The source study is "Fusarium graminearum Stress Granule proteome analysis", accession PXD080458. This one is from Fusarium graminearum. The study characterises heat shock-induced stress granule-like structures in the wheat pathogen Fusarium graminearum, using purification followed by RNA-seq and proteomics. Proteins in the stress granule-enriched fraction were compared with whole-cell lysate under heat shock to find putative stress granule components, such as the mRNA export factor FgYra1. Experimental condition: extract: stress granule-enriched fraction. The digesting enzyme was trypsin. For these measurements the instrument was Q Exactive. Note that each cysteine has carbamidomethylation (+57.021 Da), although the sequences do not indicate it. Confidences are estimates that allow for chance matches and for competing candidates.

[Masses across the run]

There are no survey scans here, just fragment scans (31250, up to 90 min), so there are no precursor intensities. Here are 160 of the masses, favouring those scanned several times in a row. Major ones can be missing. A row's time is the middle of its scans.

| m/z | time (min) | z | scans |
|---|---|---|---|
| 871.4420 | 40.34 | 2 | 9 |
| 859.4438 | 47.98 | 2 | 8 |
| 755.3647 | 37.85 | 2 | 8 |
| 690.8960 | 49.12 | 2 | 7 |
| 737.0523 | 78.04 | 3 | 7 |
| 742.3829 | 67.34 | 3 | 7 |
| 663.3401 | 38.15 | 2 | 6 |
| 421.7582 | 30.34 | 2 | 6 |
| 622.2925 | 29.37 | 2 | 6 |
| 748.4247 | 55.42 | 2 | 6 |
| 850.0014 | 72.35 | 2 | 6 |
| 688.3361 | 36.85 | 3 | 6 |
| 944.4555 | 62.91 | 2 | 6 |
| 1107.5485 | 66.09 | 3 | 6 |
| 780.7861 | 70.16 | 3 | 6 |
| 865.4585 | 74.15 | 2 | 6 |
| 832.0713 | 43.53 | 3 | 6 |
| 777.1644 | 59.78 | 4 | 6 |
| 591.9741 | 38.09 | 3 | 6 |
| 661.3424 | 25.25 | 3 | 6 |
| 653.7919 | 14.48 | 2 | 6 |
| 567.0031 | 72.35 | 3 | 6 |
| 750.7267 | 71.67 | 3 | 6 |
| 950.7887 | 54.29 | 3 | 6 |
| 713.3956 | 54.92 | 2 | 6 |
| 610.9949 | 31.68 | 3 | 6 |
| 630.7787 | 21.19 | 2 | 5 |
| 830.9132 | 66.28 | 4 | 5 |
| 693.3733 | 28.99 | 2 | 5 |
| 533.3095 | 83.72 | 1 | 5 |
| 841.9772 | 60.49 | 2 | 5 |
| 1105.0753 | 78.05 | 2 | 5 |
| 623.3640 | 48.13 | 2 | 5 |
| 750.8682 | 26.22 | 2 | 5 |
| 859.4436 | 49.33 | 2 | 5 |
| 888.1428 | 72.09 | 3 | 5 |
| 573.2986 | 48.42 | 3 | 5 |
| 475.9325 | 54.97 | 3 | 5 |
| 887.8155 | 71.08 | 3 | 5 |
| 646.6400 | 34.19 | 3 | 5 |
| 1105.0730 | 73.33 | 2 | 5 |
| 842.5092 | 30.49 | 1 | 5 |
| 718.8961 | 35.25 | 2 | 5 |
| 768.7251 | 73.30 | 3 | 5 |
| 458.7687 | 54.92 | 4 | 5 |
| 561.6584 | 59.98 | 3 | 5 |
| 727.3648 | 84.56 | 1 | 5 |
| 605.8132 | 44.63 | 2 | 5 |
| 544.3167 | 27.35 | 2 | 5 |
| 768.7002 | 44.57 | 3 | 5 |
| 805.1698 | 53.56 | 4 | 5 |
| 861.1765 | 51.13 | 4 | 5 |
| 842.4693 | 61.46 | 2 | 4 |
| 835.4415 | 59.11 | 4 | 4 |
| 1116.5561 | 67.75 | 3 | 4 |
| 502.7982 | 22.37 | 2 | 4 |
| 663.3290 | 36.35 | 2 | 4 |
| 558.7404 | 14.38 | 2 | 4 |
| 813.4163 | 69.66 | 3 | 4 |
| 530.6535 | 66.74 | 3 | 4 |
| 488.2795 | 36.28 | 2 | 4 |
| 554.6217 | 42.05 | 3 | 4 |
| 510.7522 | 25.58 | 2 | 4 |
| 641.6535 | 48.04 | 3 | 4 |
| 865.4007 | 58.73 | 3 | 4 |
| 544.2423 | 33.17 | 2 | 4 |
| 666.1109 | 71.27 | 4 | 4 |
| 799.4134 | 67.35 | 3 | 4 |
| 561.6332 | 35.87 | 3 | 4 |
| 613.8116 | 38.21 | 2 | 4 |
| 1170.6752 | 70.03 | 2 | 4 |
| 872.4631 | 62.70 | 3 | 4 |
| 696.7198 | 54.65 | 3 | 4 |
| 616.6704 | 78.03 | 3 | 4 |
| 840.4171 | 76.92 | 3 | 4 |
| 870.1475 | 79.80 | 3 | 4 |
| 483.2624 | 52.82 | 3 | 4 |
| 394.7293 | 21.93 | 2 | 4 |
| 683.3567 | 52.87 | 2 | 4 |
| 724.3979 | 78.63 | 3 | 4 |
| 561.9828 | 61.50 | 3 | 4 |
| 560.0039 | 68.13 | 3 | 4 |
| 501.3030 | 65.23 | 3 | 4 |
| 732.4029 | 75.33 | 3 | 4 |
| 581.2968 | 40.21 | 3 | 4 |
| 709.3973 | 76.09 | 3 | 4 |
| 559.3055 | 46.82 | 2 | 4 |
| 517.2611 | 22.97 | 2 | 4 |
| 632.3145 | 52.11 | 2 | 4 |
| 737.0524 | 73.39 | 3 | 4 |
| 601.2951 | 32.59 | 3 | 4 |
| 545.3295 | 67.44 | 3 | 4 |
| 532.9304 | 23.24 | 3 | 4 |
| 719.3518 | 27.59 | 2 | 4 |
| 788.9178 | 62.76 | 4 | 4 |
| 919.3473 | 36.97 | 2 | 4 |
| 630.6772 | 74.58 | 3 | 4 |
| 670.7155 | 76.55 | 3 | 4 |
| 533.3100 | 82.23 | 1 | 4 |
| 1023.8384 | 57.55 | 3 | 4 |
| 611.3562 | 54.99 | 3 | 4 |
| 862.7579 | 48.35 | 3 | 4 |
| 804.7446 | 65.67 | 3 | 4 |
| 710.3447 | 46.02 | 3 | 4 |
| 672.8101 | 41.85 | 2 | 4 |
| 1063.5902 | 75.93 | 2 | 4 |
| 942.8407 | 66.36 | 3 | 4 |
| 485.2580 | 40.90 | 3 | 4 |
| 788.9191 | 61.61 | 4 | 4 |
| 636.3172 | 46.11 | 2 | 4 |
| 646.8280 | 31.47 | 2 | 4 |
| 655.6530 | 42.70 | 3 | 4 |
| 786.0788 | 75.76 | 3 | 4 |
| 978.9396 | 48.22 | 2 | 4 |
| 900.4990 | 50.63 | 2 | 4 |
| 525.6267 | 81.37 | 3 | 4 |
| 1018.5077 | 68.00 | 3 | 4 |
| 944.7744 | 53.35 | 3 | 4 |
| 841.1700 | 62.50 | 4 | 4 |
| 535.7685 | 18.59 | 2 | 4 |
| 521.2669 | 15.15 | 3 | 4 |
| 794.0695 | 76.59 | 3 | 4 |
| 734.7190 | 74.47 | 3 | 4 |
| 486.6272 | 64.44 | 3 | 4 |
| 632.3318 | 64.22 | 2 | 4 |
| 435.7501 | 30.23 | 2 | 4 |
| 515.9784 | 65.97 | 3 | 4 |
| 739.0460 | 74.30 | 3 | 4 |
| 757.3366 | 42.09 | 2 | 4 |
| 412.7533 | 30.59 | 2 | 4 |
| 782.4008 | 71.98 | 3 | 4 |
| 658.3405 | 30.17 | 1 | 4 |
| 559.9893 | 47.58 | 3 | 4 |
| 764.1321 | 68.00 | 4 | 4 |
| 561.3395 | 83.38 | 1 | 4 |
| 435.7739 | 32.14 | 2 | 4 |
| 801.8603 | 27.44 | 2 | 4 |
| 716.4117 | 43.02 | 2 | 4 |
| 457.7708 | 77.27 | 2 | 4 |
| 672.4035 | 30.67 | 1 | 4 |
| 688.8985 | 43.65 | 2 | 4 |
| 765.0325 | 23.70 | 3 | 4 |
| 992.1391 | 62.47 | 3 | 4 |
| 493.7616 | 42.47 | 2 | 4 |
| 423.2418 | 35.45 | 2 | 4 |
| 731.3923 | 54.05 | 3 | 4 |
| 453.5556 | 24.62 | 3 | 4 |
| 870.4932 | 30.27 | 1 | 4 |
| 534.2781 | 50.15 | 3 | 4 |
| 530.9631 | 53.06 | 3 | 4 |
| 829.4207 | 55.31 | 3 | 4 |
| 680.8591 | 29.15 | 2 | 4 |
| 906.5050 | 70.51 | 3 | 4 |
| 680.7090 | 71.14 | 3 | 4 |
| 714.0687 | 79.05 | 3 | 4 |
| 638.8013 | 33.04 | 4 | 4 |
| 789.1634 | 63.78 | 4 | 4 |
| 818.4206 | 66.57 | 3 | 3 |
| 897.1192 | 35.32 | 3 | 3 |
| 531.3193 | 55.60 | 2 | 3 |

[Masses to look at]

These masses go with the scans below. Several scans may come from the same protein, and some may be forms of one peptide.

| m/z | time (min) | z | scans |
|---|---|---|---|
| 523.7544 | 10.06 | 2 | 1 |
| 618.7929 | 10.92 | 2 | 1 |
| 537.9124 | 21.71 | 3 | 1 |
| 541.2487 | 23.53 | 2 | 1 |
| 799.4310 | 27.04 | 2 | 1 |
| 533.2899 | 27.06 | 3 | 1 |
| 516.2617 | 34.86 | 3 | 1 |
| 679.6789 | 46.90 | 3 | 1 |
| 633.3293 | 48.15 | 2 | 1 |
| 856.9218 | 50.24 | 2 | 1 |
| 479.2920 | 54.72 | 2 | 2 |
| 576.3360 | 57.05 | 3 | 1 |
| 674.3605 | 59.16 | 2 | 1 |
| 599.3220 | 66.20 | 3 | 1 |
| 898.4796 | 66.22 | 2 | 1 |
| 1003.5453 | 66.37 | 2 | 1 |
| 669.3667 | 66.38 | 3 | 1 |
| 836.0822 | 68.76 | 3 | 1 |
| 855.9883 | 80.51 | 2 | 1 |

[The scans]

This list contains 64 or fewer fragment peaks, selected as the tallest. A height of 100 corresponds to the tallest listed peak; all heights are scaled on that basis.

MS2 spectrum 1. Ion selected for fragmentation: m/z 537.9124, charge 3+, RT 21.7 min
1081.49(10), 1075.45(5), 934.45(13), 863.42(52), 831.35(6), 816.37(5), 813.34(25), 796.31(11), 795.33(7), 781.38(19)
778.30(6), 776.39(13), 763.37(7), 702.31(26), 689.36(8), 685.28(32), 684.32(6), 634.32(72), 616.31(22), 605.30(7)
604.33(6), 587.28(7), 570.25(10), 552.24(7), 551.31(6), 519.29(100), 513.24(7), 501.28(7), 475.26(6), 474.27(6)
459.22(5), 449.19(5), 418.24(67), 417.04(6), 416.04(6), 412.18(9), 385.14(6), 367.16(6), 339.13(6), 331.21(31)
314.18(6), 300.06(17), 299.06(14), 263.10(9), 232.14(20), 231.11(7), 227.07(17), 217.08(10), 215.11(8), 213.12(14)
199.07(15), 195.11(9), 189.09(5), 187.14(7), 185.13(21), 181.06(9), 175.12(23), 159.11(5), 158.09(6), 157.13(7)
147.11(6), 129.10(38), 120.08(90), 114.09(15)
Peak annotations: 175.12 (y1), 232.14 (y2), 331.21 (y3), 418.24 (y4), 519.29 (y5), 634.32 (y6), 781.38 (y7), 1081.49 (y10), 605.30 (y11 2+), 831.35 (b8), 158.09 (y1-NH3), 215.11 (y2-NH3), 314.18 (y3-NH3), 501.28 (y5-H2O), 616.31 (y6-H2O), 763.37 (y7-H2O), 227.07 (b2-H2O), 385.14 (b4-H2O), 513.24 (b5-H2O), 570.25 (b6-H2O), 685.28 (b7-H2O), 813.34 (b8-H2O), 1075.45 (b10-H2O), 217.08 (a2), 189.09 (int TS), 263.10 (int FD), 120.08 (imm. F)
Proposed peptide: EDGTKGDQFDTSVGR, secure, 99%

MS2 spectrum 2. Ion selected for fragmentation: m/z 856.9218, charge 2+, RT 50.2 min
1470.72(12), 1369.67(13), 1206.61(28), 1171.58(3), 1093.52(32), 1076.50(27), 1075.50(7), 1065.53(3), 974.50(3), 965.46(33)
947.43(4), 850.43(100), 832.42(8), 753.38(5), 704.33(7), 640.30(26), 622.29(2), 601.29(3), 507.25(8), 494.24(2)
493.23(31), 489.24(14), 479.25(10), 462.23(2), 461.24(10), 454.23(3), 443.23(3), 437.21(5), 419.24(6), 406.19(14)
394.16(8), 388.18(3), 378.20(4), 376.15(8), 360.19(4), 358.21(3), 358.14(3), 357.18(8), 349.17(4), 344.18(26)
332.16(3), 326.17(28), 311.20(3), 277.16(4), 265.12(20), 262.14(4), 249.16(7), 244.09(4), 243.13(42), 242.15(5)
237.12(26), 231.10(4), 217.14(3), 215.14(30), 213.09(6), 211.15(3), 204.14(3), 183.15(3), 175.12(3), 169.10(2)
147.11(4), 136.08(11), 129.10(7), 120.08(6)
Peak annotations: 147.11 (y1), 262.14 (y2), 349.17 (y3), 406.19 (y4), 493.23 (y5), 640.30 (y6), 753.38 (y7), 850.43 (y8), 965.46 (y9), 1093.52 (y10), 1206.61 (y11), 1369.67 (y12), 1470.72 (y13), 243.13 (b2), 344.18 (b3), 507.25 (b4), 129.10 (y1-H2O), 388.18 (y4-H2O), 622.29 (y6-H2O), 832.42 (y8-H2O), 1075.50 (y10-H2O), 1076.50 (y10-NH3), 326.17 (b3-H2O), 489.24 (b4-H2O), 215.14 (a2), 479.25 (a4), 183.15 (int PL-CO), 211.15 (int PL), 213.09 (int DP), 231.10 (int ET), 237.12 (int TY-CO), 242.15 (int IQ), 244.09 (int QD), 249.16 (int YI-CO), 265.12 (int TY), 277.16 (int YI), 357.18 (int IQD), 358.21 (int PLF), 360.19 (int TYI-H2O), 376.15 (int ETY-H2O), 378.20 (int TYI), 394.16 (int ETY), 454.23 (int IQDP), 120.08 (imm. F), 136.08 (imm. Y)
Proposed peptide: IETYIQDPLFSGSDK, secure, 99%

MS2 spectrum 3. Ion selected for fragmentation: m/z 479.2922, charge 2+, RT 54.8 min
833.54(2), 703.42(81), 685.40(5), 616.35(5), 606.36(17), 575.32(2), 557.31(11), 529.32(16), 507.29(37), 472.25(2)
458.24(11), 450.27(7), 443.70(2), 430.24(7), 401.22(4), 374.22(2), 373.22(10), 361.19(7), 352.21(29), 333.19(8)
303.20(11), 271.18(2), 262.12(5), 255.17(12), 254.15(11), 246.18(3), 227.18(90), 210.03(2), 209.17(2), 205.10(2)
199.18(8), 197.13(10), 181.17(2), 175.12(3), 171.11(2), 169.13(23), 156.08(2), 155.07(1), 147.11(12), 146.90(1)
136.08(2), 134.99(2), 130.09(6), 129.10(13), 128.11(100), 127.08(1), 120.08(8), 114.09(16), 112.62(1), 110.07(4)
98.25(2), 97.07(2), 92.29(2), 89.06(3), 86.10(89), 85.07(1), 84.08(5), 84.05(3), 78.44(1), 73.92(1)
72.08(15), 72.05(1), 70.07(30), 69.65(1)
Peak annotations: nothing assigned
Proposed peptide: no reliable match

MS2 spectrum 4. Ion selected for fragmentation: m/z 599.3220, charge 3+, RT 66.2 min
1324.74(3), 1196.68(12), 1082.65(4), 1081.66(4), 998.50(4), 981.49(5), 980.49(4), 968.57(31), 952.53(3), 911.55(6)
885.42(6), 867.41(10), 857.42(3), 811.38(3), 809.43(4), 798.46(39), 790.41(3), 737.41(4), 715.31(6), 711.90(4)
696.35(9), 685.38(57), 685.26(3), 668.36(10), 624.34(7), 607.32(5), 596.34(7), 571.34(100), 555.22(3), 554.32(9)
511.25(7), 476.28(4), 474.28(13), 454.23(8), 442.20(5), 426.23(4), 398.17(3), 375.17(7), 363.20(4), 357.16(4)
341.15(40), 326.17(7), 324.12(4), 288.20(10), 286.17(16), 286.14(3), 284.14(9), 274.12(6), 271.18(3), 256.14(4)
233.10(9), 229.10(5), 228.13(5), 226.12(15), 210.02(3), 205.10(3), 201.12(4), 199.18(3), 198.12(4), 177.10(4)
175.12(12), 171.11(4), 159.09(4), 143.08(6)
Peak annotations: 175.12 (y1), 288.20 (y2), 474.28 (y3), 571.34 (y4), 286.17 (y4 2+), 685.38 (y5), 798.46 (y6), 911.55 (y7), 968.57 (y8), 1081.66 (y9), 1196.68 (y10), 1324.74 (y11), 143.08 (b2), 274.12 (b3), 375.17 (b4), 715.31 (b7), 885.42 (b9), 998.50 (b10), 271.18 (y2-NH3), 554.32 (y4-NH3), 668.36 (y5-NH3), 357.16 (b4-H2O), 867.41 (b9-H2O), 980.49 (b10-H2O), 857.42 (a9), 171.11 (int LG), 198.12 (int PQ-CO), 205.10 (int MT-CO), 226.12 (int PQ), 228.13 (int LN), 233.10 (int MT), 256.14 (int PW-CO), 284.14 (int PW), 286.14 (int DLG), 341.15 (int PQD), 442.20 (int TPQD), 454.23 (int PQDL), 511.25 (int PQDLG), 624.34 (int PQDLGL), 159.09 (imm. W), 1082.65 (y9 iso1)
Proposed peptide: AAMTPQDLGLLNPWLR, secure, 99%

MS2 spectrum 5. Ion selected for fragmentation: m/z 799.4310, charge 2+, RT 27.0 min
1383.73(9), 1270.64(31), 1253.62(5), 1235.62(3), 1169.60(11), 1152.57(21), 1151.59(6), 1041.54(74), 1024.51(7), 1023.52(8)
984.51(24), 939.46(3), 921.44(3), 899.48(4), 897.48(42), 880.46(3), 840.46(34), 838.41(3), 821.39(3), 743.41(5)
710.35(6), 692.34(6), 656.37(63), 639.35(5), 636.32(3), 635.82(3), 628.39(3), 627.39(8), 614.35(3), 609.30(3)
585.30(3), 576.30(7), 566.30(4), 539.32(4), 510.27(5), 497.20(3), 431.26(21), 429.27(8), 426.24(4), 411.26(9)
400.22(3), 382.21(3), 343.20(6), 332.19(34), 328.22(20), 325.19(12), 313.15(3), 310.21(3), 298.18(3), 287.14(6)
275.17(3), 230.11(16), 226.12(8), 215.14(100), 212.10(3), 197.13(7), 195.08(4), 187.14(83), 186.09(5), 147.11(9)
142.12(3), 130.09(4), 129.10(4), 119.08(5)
Peak annotations: 147.11 (y1), 275.17 (y2), 332.19 (y3), 431.26 (y4), 656.37 (y6), 743.41 (y7), 840.46 (y8), 897.48 (y9), 984.51 (y10), 1041.54 (y11), 1169.60 (y12), 585.30 (y12 2+), 1270.64 (y13), 635.82 (y13 2+), 1383.73 (y14), 215.14 (b2), 328.22 (b3), 429.27 (b4), 614.35 (b6), 129.10 (y1-H2O), 130.09 (y1-NH3), 639.35 (y6-NH3), 880.46 (y9-NH3), 1023.52 (y11-H2O), 1024.51 (y11-NH3), 1151.59 (y12-H2O), 1152.57 (y12-NH3), 576.30 (y12-H2O 2+), 1253.62 (y13-NH3), 197.13 (b2-H2O), 310.21 (b3-H2O), 411.26 (b4-H2O), 539.32 (b5-H2O), 187.14 (a2), 186.09 (int QG), 212.10 (int TQ-H2O), 226.12 (int PQ), 230.11 (int TQ), 287.14 (int TQG), 313.15 (int SPQ), 325.19 (int PQV), 343.20 (int ITQ), 382.21 (int PQVG), 400.22 (int ITQG), 510.27 (int PQVGQ), 566.30 (int PSPQVG), 636.32 (y13 2+ iso1)
Proposed peptide: TIITQGSGPSPQVGQK, secure, 99%

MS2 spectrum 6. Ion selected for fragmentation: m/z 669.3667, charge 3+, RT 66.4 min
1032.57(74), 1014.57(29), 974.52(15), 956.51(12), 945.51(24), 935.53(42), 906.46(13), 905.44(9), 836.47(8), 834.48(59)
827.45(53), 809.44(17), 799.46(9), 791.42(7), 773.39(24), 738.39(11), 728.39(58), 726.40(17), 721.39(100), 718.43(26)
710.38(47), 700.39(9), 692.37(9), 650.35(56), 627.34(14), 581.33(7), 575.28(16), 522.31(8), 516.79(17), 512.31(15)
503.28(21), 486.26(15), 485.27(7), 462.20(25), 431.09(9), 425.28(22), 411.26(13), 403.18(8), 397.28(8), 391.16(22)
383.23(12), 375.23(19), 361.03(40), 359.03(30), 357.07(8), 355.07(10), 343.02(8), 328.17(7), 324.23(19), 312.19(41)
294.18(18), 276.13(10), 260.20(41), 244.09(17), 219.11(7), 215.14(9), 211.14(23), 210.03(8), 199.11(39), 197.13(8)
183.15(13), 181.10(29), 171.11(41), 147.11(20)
Peak annotations: 147.11 (y1), 260.20 (y2), 375.23 (y3), 503.28 (y4), 650.35 (y5), 721.39 (y6), 834.48 (y7), 935.53 (y8), 1032.57 (y9), 516.79 (y9 2+), 199.11 (b2), 312.19 (b3), 425.28 (b4), 512.31 (b5), 728.39 (b7), 827.45 (b8), 974.52 (b9), 485.27 (y4-H2O), 486.26 (y4-NH3), 1014.57 (y9-H2O), 181.10 (b2-H2O), 294.18 (b3-H2O), 581.33 (b6-H2O), 710.38 (b7-H2O), 809.44 (b8-H2O), 956.51 (b9-H2O), 171.11 (a2), 397.28 (a4), 700.39 (a7), 799.46 (a8), 183.15 (int PL-CO), 197.13 (int TI-H2O), 211.14 (int PL), 215.14 (int TI), 219.11 (int AF), 244.09 (int QD), 276.13 (int FQ), 324.23 (int PLL), 383.23 (int PTIA), 391.16 (int FQD), 403.18 (int SSEV), 411.26 (int PLLS), 462.20 (int AFQD), 627.34 (int PLLSSE)
Proposed peptide: TPLLSSEVFPTIAFQDIK, secure, 98%

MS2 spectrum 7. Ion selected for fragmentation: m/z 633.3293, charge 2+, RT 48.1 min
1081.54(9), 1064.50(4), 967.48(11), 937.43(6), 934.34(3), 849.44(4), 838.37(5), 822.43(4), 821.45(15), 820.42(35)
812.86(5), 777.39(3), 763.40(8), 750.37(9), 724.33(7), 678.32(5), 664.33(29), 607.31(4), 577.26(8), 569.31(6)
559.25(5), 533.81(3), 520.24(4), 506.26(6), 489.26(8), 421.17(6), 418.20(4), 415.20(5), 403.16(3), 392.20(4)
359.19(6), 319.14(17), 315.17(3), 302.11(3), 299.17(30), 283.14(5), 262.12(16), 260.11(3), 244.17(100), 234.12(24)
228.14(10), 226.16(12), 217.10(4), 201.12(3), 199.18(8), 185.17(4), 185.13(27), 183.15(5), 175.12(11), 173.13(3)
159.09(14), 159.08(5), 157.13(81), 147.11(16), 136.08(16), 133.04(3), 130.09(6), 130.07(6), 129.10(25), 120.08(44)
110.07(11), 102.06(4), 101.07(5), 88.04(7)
Peak annotations: 147.11 (y1), 244.17 (y2), 359.19 (y3), 506.26 (y4), 607.31 (y5), 664.33 (y6), 763.40 (y7), 820.42 (y8), 967.48 (y9), 1081.54 (y10), 185.13 (b2), 299.17 (b3), 129.10 (y1-H2O), 130.09 (y1-NH3), 226.16 (y2-H2O), 1064.50 (y10-NH3), 157.13 (a2), 159.08 (int GT), 228.14 (int IN), 234.12 (int NF-CO), 262.12 (int NF), 315.17 (int GVGT), 319.14 (int NFG), 421.17 (int GTFD), 88.04 (imm. D), 120.08 (imm. F)
Proposed peptide: AINFGVGTFDPK, secure, 99%
Likely co-fragmented peptide: RGFQFNVICVGQTGMGK (3+, m/z 633.65): 392.20 (y4), 489.26 (b4), 678.32 (y7), 750.37 (b6), 849.44 (b7), 937.43 (y9)

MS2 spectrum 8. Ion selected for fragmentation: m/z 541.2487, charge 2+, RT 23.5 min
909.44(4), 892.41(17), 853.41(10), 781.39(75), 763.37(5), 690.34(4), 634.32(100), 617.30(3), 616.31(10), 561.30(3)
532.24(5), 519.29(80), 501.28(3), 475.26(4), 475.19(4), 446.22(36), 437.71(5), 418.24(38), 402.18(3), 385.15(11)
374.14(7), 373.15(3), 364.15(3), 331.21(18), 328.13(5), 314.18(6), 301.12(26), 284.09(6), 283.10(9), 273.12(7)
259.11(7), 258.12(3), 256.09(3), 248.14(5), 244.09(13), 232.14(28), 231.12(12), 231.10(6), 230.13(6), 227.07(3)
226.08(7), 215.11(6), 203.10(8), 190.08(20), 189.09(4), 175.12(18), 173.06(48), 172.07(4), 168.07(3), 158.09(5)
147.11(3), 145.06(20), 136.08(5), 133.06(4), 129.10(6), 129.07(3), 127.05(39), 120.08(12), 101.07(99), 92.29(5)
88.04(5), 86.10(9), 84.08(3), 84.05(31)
Against scan 1, the neutral mass is about 530.23 Da lighter. Shared peaks include scan 1's y1, y2, y3, y4, y5, y6 and y7. Shifted by that mass: that scan's b8 to 301.12 (b3 here).
Peak annotations: 175.12 (y1), 232.14 (y2), 331.21 (y3), 418.24 (y4), 519.29 (y5), 634.32 (y6), 781.39 (y7), 909.44 (y8), 173.06 (b2), 301.12 (b3), 158.09 (y1-NH3), 215.11 (y2-NH3), 314.18 (y3-NH3), 501.28 (y5-H2O), 616.31 (y6-H2O), 763.37 (y7-H2O), 892.41 (y8-NH3), 446.22 (y8-H2O 2+), 283.10 (b3-H2O), 284.09 (b3-NH3), 145.06 (a2), 273.12 (a3), 532.24 (precursor-H2O 2+), 189.09 (int TS), 244.09 (int DQ), 364.15 (int FDT), 84.05 (imm. Q-NH3), 88.04 (imm. D), 101.07 (imm. Q), 120.08 (imm. F)
Proposed peptide: GDQFDTSVGR, secure, 99%

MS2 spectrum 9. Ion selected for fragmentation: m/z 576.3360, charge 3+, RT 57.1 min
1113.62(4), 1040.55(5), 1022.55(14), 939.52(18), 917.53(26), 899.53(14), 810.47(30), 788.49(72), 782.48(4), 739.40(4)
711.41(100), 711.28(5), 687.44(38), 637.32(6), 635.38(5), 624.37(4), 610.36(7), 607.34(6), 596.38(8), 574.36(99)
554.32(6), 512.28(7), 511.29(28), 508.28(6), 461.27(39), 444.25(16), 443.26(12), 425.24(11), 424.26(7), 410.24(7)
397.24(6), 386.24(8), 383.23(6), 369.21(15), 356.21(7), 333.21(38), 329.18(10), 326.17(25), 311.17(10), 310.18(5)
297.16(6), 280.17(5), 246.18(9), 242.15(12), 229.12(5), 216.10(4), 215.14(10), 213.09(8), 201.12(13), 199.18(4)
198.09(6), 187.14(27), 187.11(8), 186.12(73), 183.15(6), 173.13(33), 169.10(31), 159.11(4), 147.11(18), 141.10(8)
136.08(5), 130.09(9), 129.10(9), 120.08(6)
Peak annotations: nothing assigned
Proposed peptide: not identified

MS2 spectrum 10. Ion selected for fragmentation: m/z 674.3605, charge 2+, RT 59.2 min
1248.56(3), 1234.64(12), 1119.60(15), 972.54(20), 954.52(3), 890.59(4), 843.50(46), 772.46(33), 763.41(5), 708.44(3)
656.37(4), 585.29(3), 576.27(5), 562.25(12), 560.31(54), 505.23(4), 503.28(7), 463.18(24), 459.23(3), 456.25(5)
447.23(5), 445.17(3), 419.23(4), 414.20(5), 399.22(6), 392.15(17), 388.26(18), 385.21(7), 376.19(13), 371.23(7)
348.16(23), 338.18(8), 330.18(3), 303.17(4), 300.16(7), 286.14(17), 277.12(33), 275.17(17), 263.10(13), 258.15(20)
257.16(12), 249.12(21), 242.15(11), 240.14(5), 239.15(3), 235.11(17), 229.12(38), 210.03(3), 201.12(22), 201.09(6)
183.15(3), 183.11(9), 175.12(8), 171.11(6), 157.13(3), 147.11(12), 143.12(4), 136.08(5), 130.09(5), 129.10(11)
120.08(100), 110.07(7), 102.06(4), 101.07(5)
Peak annotations: 147.11 (y1), 275.17 (y2), 388.26 (y3), 503.28 (y4), 560.31 (y5), 772.46 (y7), 843.50 (y8), 972.54 (y9), 1119.60 (y10), 1234.64 (y11), 229.12 (b2), 376.19 (b3), 505.23 (b4), 576.27 (b5), 129.10 (y1-H2O), 130.09 (y1-NH3), 257.16 (y2-H2O), 258.15 (y2-NH3), 371.23 (y3-NH3), 656.37 (y6-NH3), 954.52 (y9-H2O), 201.12 (a2), 143.12 (int AV-CO), 171.11 (int AV), 201.09 (int EA), 235.11 (int DF-CO), 242.15 (int IQ), 249.12 (int FE-CO), 263.10 (int DF), 277.12 (int FE), 286.14 (int LGD), 300.16 (int EAV), 348.16 (int FEA), 385.21 (int VLGD), 392.15 (int DFE), 399.22 (int LGDI), 414.20 (int GDIQ), 447.23 (int FEAV), 463.18 (int DFEA), 101.07 (imm. Q), 102.06 (imm. E), 120.08 (imm. F)
Proposed peptide: IDFEAVLGDIQK, secure, 99%

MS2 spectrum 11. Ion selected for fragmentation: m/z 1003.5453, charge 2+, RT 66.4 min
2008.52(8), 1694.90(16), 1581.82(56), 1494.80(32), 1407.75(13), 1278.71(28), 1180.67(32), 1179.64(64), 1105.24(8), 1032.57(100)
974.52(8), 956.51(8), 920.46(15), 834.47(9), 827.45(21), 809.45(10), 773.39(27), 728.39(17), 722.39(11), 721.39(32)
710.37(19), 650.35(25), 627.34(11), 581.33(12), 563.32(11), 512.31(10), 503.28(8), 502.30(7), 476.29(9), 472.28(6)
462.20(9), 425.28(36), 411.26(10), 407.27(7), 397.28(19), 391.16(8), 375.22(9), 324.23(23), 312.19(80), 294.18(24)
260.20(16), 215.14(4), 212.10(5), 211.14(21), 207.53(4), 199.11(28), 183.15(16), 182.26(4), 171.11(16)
Same neutral mass as scan 6, in a different charge state and at about the same time. Shared peaks include that scan's b9, y2, y3, y4, y5, y6, y7 and y9.
Peak annotations: 260.20 (y2), 375.22 (y3), 503.28 (y4), 650.35 (y5), 721.39 (y6), 834.47 (y7), 1032.57 (y9), 1179.64 (y10), 1278.71 (y11), 1407.75 (y12), 1581.82 (y14), 1694.90 (y15), 199.11 (b2), 312.19 (b3), 425.28 (b4), 512.31 (b5), 728.39 (b7), 827.45 (b8), 974.52 (b9), 294.18 (b3-H2O), 407.27 (b4-H2O), 581.33 (b6-H2O), 710.37 (b7-H2O), 809.45 (b8-H2O), 956.51 (b9-H2O), 171.11 (a2), 397.28 (a4), 183.15 (int PL-CO), 211.14 (int PL), 215.14 (int TI), 324.23 (int PLL), 391.16 (int FQD), 411.26 (int PLLS), 462.20 (int AFQD), 627.34 (int PLLSSE)
Proposed peptide: TPLLSSEVFPTIAFQDIK, secure, 99%

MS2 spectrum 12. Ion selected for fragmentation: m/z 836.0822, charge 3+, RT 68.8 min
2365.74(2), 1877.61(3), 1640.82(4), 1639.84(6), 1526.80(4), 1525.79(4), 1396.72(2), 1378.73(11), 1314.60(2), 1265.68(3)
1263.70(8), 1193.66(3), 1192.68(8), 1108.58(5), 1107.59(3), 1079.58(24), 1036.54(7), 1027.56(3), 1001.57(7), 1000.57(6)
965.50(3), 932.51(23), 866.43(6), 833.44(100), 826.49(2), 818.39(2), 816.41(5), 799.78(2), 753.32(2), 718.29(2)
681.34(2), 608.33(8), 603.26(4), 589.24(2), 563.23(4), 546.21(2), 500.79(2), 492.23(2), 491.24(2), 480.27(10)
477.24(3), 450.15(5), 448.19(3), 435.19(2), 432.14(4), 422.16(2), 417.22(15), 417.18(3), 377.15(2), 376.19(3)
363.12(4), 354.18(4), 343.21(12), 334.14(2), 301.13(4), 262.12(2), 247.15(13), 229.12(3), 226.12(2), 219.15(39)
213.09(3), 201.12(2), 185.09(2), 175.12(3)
Peak annotations: 175.12 (y1), 343.21 (y3), 480.27 (y4), 608.33 (y5), 833.44 (y7), 417.22 (y7 2+), 932.51 (y8), 1079.58 (y9), 1263.70 (y11), 1378.73 (y12), 1525.79 (y13), 1639.84 (y14), 247.15 (b2), 376.19 (b3), 477.24 (b4), 681.34 (b6), 1314.60 (b11), 816.41 (y7-NH3), 219.15 (a2), 201.12 (int VE-CO), 226.12 (int PQ), 229.12 (int VE), 262.12 (int NF), 301.13 (int WN), 334.14 (int FDA), 354.18 (int PQQ), 377.15 (int NFD), 435.19 (int ETGF), 491.24 (int PQQH), 1526.80 (y13 iso1)
Proposed peptide: FVETGFWNFDALFVPQQHPAR, secure, 99%

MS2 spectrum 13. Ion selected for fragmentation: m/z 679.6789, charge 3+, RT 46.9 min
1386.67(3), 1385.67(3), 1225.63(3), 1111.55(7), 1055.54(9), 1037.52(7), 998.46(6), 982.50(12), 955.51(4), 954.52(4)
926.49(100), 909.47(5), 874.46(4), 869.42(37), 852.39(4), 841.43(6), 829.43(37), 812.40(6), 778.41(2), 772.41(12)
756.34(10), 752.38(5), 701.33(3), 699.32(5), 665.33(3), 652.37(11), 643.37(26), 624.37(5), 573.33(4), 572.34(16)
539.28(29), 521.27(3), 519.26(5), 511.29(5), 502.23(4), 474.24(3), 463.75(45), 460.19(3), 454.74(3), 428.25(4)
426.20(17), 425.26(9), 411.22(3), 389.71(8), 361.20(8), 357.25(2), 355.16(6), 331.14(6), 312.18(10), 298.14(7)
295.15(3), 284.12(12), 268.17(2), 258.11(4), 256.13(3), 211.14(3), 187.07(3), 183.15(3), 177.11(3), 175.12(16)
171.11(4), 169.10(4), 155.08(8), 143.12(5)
Peak annotations: 175.12 (y1), 312.18 (y2), 425.26 (y3), 572.34 (y4), 643.37 (y5), 772.41 (y6), 829.43 (y7), 926.49 (y8), 463.75 (y8 2+), 1055.54 (y9), 1225.63 (y11), 1385.67 (y12), 211.14 (b2), 411.22 (b4), 539.28 (b5), 652.37 (b6), 812.40 (b7), 869.42 (b8), 982.50 (b9), 1111.55 (b10), 295.15 (y2-NH3), 909.47 (y8-NH3), 454.74 (y8-H2O 2+), 1037.52 (y9-H2O), 519.26 (y9-H2O 2+), 521.27 (b5-H2O), 852.39 (b8-NH3), 183.15 (a2), 511.29 (a5), 624.37 (a6), 841.43 (a8), 143.12 (int GL-CO), 155.08 (int PG), 169.10 (int PA), 171.11 (int GL), 187.07 (int GE), 258.11 (int EQ), 284.12 (int EPG), 298.14 (int PAE), 331.14 (int ICG), 355.16 (int PGEA), 426.20 (int PAEQ), 460.19 (int CGLE), 502.23 (int PGEAF), 699.32 (int PAEQIC), 1386.67 (y12 iso1)
Proposed peptide: IPAEQICGLEPGEAFIHR, secure, 99%

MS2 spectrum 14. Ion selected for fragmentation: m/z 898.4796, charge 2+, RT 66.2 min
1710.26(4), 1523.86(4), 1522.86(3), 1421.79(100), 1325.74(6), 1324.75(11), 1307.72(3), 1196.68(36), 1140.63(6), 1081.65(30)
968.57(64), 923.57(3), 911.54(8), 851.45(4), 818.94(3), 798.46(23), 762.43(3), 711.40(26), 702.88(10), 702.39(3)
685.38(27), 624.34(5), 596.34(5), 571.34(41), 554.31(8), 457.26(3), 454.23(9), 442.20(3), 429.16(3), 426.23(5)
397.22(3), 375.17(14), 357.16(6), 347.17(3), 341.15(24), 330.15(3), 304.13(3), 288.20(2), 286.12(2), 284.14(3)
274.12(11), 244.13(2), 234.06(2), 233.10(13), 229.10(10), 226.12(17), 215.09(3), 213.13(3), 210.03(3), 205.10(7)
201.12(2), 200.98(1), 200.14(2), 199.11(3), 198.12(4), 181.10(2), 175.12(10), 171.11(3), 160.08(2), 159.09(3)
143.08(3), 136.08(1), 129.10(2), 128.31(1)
Same neutral mass as scan 4, at another charge and at about the same time. Recurring here: that scan's y4, y5, y6, y7, y8, y9, y10 and y11.
Peak annotations: 175.12 (y1), 288.20 (y2), 571.34 (y4), 685.38 (y5), 798.46 (y6), 911.54 (y7), 968.57 (y8), 1081.65 (y9), 1196.68 (y10), 1324.75 (y11), 1421.79 (y12), 711.40 (y12 2+), 1522.86 (y13), 143.08 (b2), 274.12 (b3), 375.17 (b4), 457.26 (y3-NH3), 554.31 (y4-NH3), 1307.72 (y11-NH3), 702.88 (y12-NH3 2+), 818.94 (y14-NH3 2+), 357.16 (b4-H2O), 347.17 (a4), 171.11 (int LG), 181.10 (int TP-H2O), 198.12 (int PQ-CO), 199.11 (int TP), 205.10 (int MT-CO), 215.09 (int MT-H2O), 226.12 (int PQ), 233.10 (int MT), 284.14 (int PW), 286.12 (int AMT-H2O), 304.13 (int AMT), 341.15 (int PQD), 397.22 (int PWL), 442.20 (int TPQD), 454.23 (int PQDL), 624.34 (int PQDLGL), 159.09 (imm. W), 1523.86 (y13 iso1)
Proposed peptide: AAMTPQDLGLLNPWLR, secure, 99%

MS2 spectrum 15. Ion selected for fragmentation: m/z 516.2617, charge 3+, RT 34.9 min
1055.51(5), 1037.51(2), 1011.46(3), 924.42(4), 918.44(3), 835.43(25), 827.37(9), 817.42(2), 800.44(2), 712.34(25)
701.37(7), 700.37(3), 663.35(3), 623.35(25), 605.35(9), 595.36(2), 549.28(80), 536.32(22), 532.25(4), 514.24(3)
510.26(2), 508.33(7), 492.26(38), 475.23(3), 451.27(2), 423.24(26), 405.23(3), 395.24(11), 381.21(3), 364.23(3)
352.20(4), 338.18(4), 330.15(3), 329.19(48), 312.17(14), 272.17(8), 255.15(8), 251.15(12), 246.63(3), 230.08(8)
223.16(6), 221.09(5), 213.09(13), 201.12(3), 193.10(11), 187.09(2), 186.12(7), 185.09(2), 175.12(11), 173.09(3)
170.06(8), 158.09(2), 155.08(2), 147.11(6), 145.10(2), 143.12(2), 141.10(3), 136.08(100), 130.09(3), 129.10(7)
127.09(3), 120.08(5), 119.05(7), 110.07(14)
Peak annotations: 175.12 (y1), 272.17 (y2), 329.19 (y3), 492.26 (y4), 246.63 (y4 2+), 549.28 (y5), 712.34 (y6), 827.37 (y7), 924.42 (y8), 1011.46 (y9), 173.09 (b2), 423.24 (b4), 536.32 (b5), 623.35 (b6), 835.43 (b8), 1055.51 (b10), 158.09 (y1-NH3), 255.15 (y2-NH3), 312.17 (y3-NH3), 475.23 (y4-NH3), 532.25 (y5-NH3), 155.08 (b2-H2O), 405.23 (b4-H2O), 605.35 (b6-H2O), 817.42 (b8-H2O), 1037.51 (b10-H2O), 145.10 (a2), 395.24 (a4), 508.33 (a5), 595.36 (a6), 510.26 (precursor-H2O 3+), 185.09 (int SP), 193.10 (int YG-CO), 201.12 (int IS), 213.09 (int PD), 221.09 (int YG), 223.16 (int LH-CO), 251.15 (int LH), 338.18 (int HIS), 352.20 (int TLH), 364.23 (int LHI), 451.27 (int LHIS), 110.07 (imm. H), 136.08 (imm. Y)
Proposed peptide: ATLHISPDYGYGPR, secure, 99%

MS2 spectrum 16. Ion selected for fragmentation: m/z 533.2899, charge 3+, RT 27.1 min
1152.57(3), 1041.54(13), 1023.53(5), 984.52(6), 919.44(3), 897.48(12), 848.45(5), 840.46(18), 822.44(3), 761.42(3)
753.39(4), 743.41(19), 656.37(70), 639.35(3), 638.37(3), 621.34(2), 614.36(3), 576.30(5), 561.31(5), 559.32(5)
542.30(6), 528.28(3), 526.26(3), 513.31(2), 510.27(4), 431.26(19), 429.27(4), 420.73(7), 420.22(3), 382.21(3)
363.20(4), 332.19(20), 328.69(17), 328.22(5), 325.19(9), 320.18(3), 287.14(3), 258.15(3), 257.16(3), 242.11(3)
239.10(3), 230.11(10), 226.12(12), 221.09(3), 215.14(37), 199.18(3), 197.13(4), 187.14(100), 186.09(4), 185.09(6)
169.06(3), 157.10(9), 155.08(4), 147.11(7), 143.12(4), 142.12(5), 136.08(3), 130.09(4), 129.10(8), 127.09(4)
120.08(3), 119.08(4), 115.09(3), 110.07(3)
Same neutral mass as scan 5, at another charge and at about the same time. The peaks in common include that scan's y3, y4, y6, y7, y8, y9, y10 and y11.
Peak annotations: 147.11 (y1), 332.19 (y3), 431.26 (y4), 559.32 (y5), 656.37 (y6), 328.69 (y6 2+), 743.41 (y7), 840.46 (y8), 420.73 (y8 2+), 897.48 (y9), 984.52 (y10), 1041.54 (y11), 215.14 (b2), 328.22 (b3), 429.27 (b4), 614.36 (b6), 129.10 (y1-H2O), 130.09 (y1-NH3), 257.16 (y2-H2O), 258.15 (y2-NH3), 542.30 (y5-NH3), 639.35 (y6-NH3), 320.18 (y6-NH3 2+), 363.20 (y7-H2O 2+), 822.44 (y8-H2O), 1023.53 (y11-H2O), 1152.57 (y12-NH3), 576.30 (y12-H2O 2+), 197.13 (b2-H2O), 187.14 (a2), 127.09 (int GP-CO), 155.08 (int GP), 157.10 (int VG), 185.09 (int PS), 186.09 (int QG), 226.12 (int PQ), 230.11 (int TQ), 242.11 (int SGP), 287.14 (int TQG), 325.19 (int PQV), 382.21 (int PQVG), 510.27 (int PQVGQ)
Proposed peptide: TIITQGSGPSPQVGQK, secure, 99%

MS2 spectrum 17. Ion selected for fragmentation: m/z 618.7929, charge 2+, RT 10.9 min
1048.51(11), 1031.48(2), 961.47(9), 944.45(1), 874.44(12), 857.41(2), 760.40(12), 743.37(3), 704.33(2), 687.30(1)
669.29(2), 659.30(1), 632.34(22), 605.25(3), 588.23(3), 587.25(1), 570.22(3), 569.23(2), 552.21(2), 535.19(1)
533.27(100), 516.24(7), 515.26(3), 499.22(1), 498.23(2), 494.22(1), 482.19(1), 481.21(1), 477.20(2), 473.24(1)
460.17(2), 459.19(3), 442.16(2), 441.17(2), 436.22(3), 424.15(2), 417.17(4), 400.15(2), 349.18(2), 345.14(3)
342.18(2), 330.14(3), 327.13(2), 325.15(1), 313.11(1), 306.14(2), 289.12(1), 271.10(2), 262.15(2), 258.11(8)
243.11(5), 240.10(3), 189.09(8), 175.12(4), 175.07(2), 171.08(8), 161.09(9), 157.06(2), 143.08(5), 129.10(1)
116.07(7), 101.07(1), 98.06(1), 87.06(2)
Peak annotations: 175.12 (y1), 262.15 (y2), 349.18 (y3), 436.22 (y4), 533.27 (y5), 632.34 (y6), 760.40 (y7), 874.44 (y8), 961.47 (y9), 1048.51 (y10), 189.09 (b2), 477.20 (b5), 605.25 (b6), 704.33 (b7), 515.26 (y5-H2O), 516.24 (y5-NH3), 743.37 (y7-NH3), 857.41 (y8-NH3), 944.45 (y9-NH3), 1031.48 (y10-NH3), 171.08 (b2-H2O), 258.11 (b3-H2O), 345.14 (b4-H2O), 459.19 (b5-H2O), 460.17 (b5-NH3), 587.25 (b6-H2O), 588.23 (b6-NH3), 687.30 (b7-NH3), 161.09 (a2), 157.06 (int SS-H2O), 175.07 (int SS), 243.11 (int NQ), 271.10 (int SSN-H2O), 289.12 (int SSN), 330.14 (int SNQ), 342.18 (int NQV), 417.17 (int SSNQ), 87.06 (imm. N), 101.07 (imm. Q)
Proposed peptide: STSSNQVPSSSR, secure, 99%

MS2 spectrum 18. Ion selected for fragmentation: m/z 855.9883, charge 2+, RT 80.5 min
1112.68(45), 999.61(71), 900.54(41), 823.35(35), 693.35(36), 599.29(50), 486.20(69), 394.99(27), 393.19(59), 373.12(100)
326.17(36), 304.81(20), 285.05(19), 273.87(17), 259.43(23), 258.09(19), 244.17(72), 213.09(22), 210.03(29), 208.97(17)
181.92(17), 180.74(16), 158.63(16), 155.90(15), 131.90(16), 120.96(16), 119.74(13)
Peak annotations: 244.17 (y2), 900.54 (y8), 999.61 (y9), 1112.68 (y10), 258.09 (b2), 373.12 (b3), 486.20 (b4), 599.29 (b5), 213.09 (int PD), 326.17 (int PDL)
Proposed peptide: CPDLLIVSILETLPK, secure, 99%

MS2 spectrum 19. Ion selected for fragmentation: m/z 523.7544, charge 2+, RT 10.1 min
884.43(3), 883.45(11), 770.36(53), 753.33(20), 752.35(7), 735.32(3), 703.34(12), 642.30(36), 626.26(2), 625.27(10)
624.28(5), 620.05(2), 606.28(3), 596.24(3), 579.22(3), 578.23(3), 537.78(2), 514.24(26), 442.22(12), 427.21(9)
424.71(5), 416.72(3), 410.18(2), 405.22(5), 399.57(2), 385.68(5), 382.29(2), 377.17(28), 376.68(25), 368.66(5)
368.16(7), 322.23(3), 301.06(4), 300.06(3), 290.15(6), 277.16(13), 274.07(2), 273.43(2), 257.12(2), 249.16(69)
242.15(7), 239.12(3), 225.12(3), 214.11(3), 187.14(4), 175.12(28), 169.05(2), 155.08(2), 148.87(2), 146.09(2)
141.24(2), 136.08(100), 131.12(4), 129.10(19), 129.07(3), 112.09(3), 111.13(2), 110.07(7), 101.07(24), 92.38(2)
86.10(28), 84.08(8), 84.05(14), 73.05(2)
Peak annotations: 175.12 (y1), 290.15 (y2), 427.21 (y3), 514.24 (y4), 642.30 (y5), 770.36 (y6), 385.68 (y6 2+), 883.45 (y7), 442.22 (y7 2+), 277.16 (b2), 405.22 (b3), 410.18 (y3-NH3), 624.28 (y5-H2O), 625.27 (y5-NH3), 752.35 (y6-H2O), 753.33 (y6-NH3), 376.68 (y6-H2O 2+), 377.17 (y6-NH3 2+), 249.16 (a2), 242.15 (int LQ), 257.12 (int QQ), 84.05 (imm. Q-NH3), 86.10 (imm. L/I), 101.07 (imm. Q), 110.07 (imm. H), 112.09 (imm. R-NH3), 136.08 (imm. Y)
Proposed peptide: YLQQSHDR, secure, 99%

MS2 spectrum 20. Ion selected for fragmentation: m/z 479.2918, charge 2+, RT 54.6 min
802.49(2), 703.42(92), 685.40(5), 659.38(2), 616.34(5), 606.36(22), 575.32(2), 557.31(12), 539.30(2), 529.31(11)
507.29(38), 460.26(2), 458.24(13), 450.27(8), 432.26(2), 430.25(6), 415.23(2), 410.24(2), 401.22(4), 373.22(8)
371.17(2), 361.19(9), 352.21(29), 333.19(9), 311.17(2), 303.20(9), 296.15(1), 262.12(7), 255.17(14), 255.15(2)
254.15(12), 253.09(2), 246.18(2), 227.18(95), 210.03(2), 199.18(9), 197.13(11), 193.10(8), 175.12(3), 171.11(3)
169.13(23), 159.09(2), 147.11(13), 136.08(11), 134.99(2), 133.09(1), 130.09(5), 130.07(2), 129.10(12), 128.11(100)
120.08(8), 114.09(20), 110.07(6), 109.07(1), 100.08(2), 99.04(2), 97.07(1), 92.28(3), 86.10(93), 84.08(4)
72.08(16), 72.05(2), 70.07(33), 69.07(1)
Peak annotations: nothing assigned
Proposed peptide: no peptide assigned

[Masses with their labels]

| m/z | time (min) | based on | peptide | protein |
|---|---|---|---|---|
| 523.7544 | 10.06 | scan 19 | YLQQSHDR | Carbonic anhydrase (A0A2H3GCK8) |
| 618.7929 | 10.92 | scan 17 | STSSNQVPSSSR | SRR1-like domain-containing protein (A0A2H3G3I0) |
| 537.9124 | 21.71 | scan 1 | EDGTKGDQFDTSVGR | FPR1 |
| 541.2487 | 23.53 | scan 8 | GDQFDTSVGR | FPR1 |
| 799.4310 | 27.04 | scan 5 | TIITQGSGPSPQVGQK | FPR1 |
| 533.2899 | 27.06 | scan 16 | TIITQGSGPSPQVGQK | FPR1 |
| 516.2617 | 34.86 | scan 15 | ATLHISPDYGYGPR | FPR1 |
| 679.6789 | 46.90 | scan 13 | IPAEQICGLEPGEAFIHR | Carbonic anhydrase (A0A2H3GCK8) |
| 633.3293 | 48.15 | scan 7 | AINFGVGTFDPK | SRR1-like domain-containing protein (A0A2H3G3I0) |
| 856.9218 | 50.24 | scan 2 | IETYIQDPLFSGSDK | SRR1-like domain-containing protein (A0A2H3G3I0) |
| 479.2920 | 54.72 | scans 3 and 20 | not assigned | - |
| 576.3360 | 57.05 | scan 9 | not assigned | - |
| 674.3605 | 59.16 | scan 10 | IDFEAVLGDIQK | Carbonic anhydrase (A0A2H3GCK8) |
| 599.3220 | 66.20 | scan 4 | AAMTPQDLGLLNPWLR | Carbonic anhydrase (A0A2H3GCK8) |
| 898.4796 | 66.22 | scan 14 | AAMTPQDLGLLNPWLR | Carbonic anhydrase (A0A2H3GCK8) |
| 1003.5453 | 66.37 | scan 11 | TPLLSSEVFPTIAFQDIK | Phenylalanine--tRNA ligase alpha subunit (A0A2H3FTK6) |
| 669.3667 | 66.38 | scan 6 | TPLLSSEVFPTIAFQDIK | Phenylalanine--tRNA ligase alpha subunit (A0A2H3FTK6) |
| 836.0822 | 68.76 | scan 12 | FVETGFWNFDALFVPQQHPAR | Phenylalanine--tRNA ligase alpha subunit (A0A2H3FTK6) |
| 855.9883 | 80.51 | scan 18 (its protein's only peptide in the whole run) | CPDLLIVSILETLPK | Zn(2)-C6 fungal-type domain-containing protein (A0A9N8NJD8) (rests on one peptide) |

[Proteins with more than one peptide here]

- Scans 1, 5, 8, 15 and 16: 4 peptides of FK506-binding protein 1 (FPR1, Q4HZB8, Gibberella zeae). These scans cover residues 6-21, 33-47 and 76-89 of its 111 residues.
- Scans 2, 7 and 17: 3 peptides of SRR1-like domain-containing protein (FUG_LOCUS220960, A0A2H3G3I0, Gibberella zeae). These scans cover residues 24-35, 93-104 and 134-148 of its 292 residues.
- Scans 4, 10, 13, 14 and 19: 4 peptides of Carbonic anhydrase (FUG_LOCUS542055, A0A2H3GCK8, Gibberella zeae). These scans cover residues 9-16, 57-74, 116-131 and 204-215 of its 223 residues.
- Scans 6, 11 and 12: 2 peptides of Phenylalanine--tRNA ligase alpha subunit (FUG_LOCUS257774, A0A2H3FTK6, Gibberella zeae). These scans cover residues 24-41 and 253-273 of its 511 residues.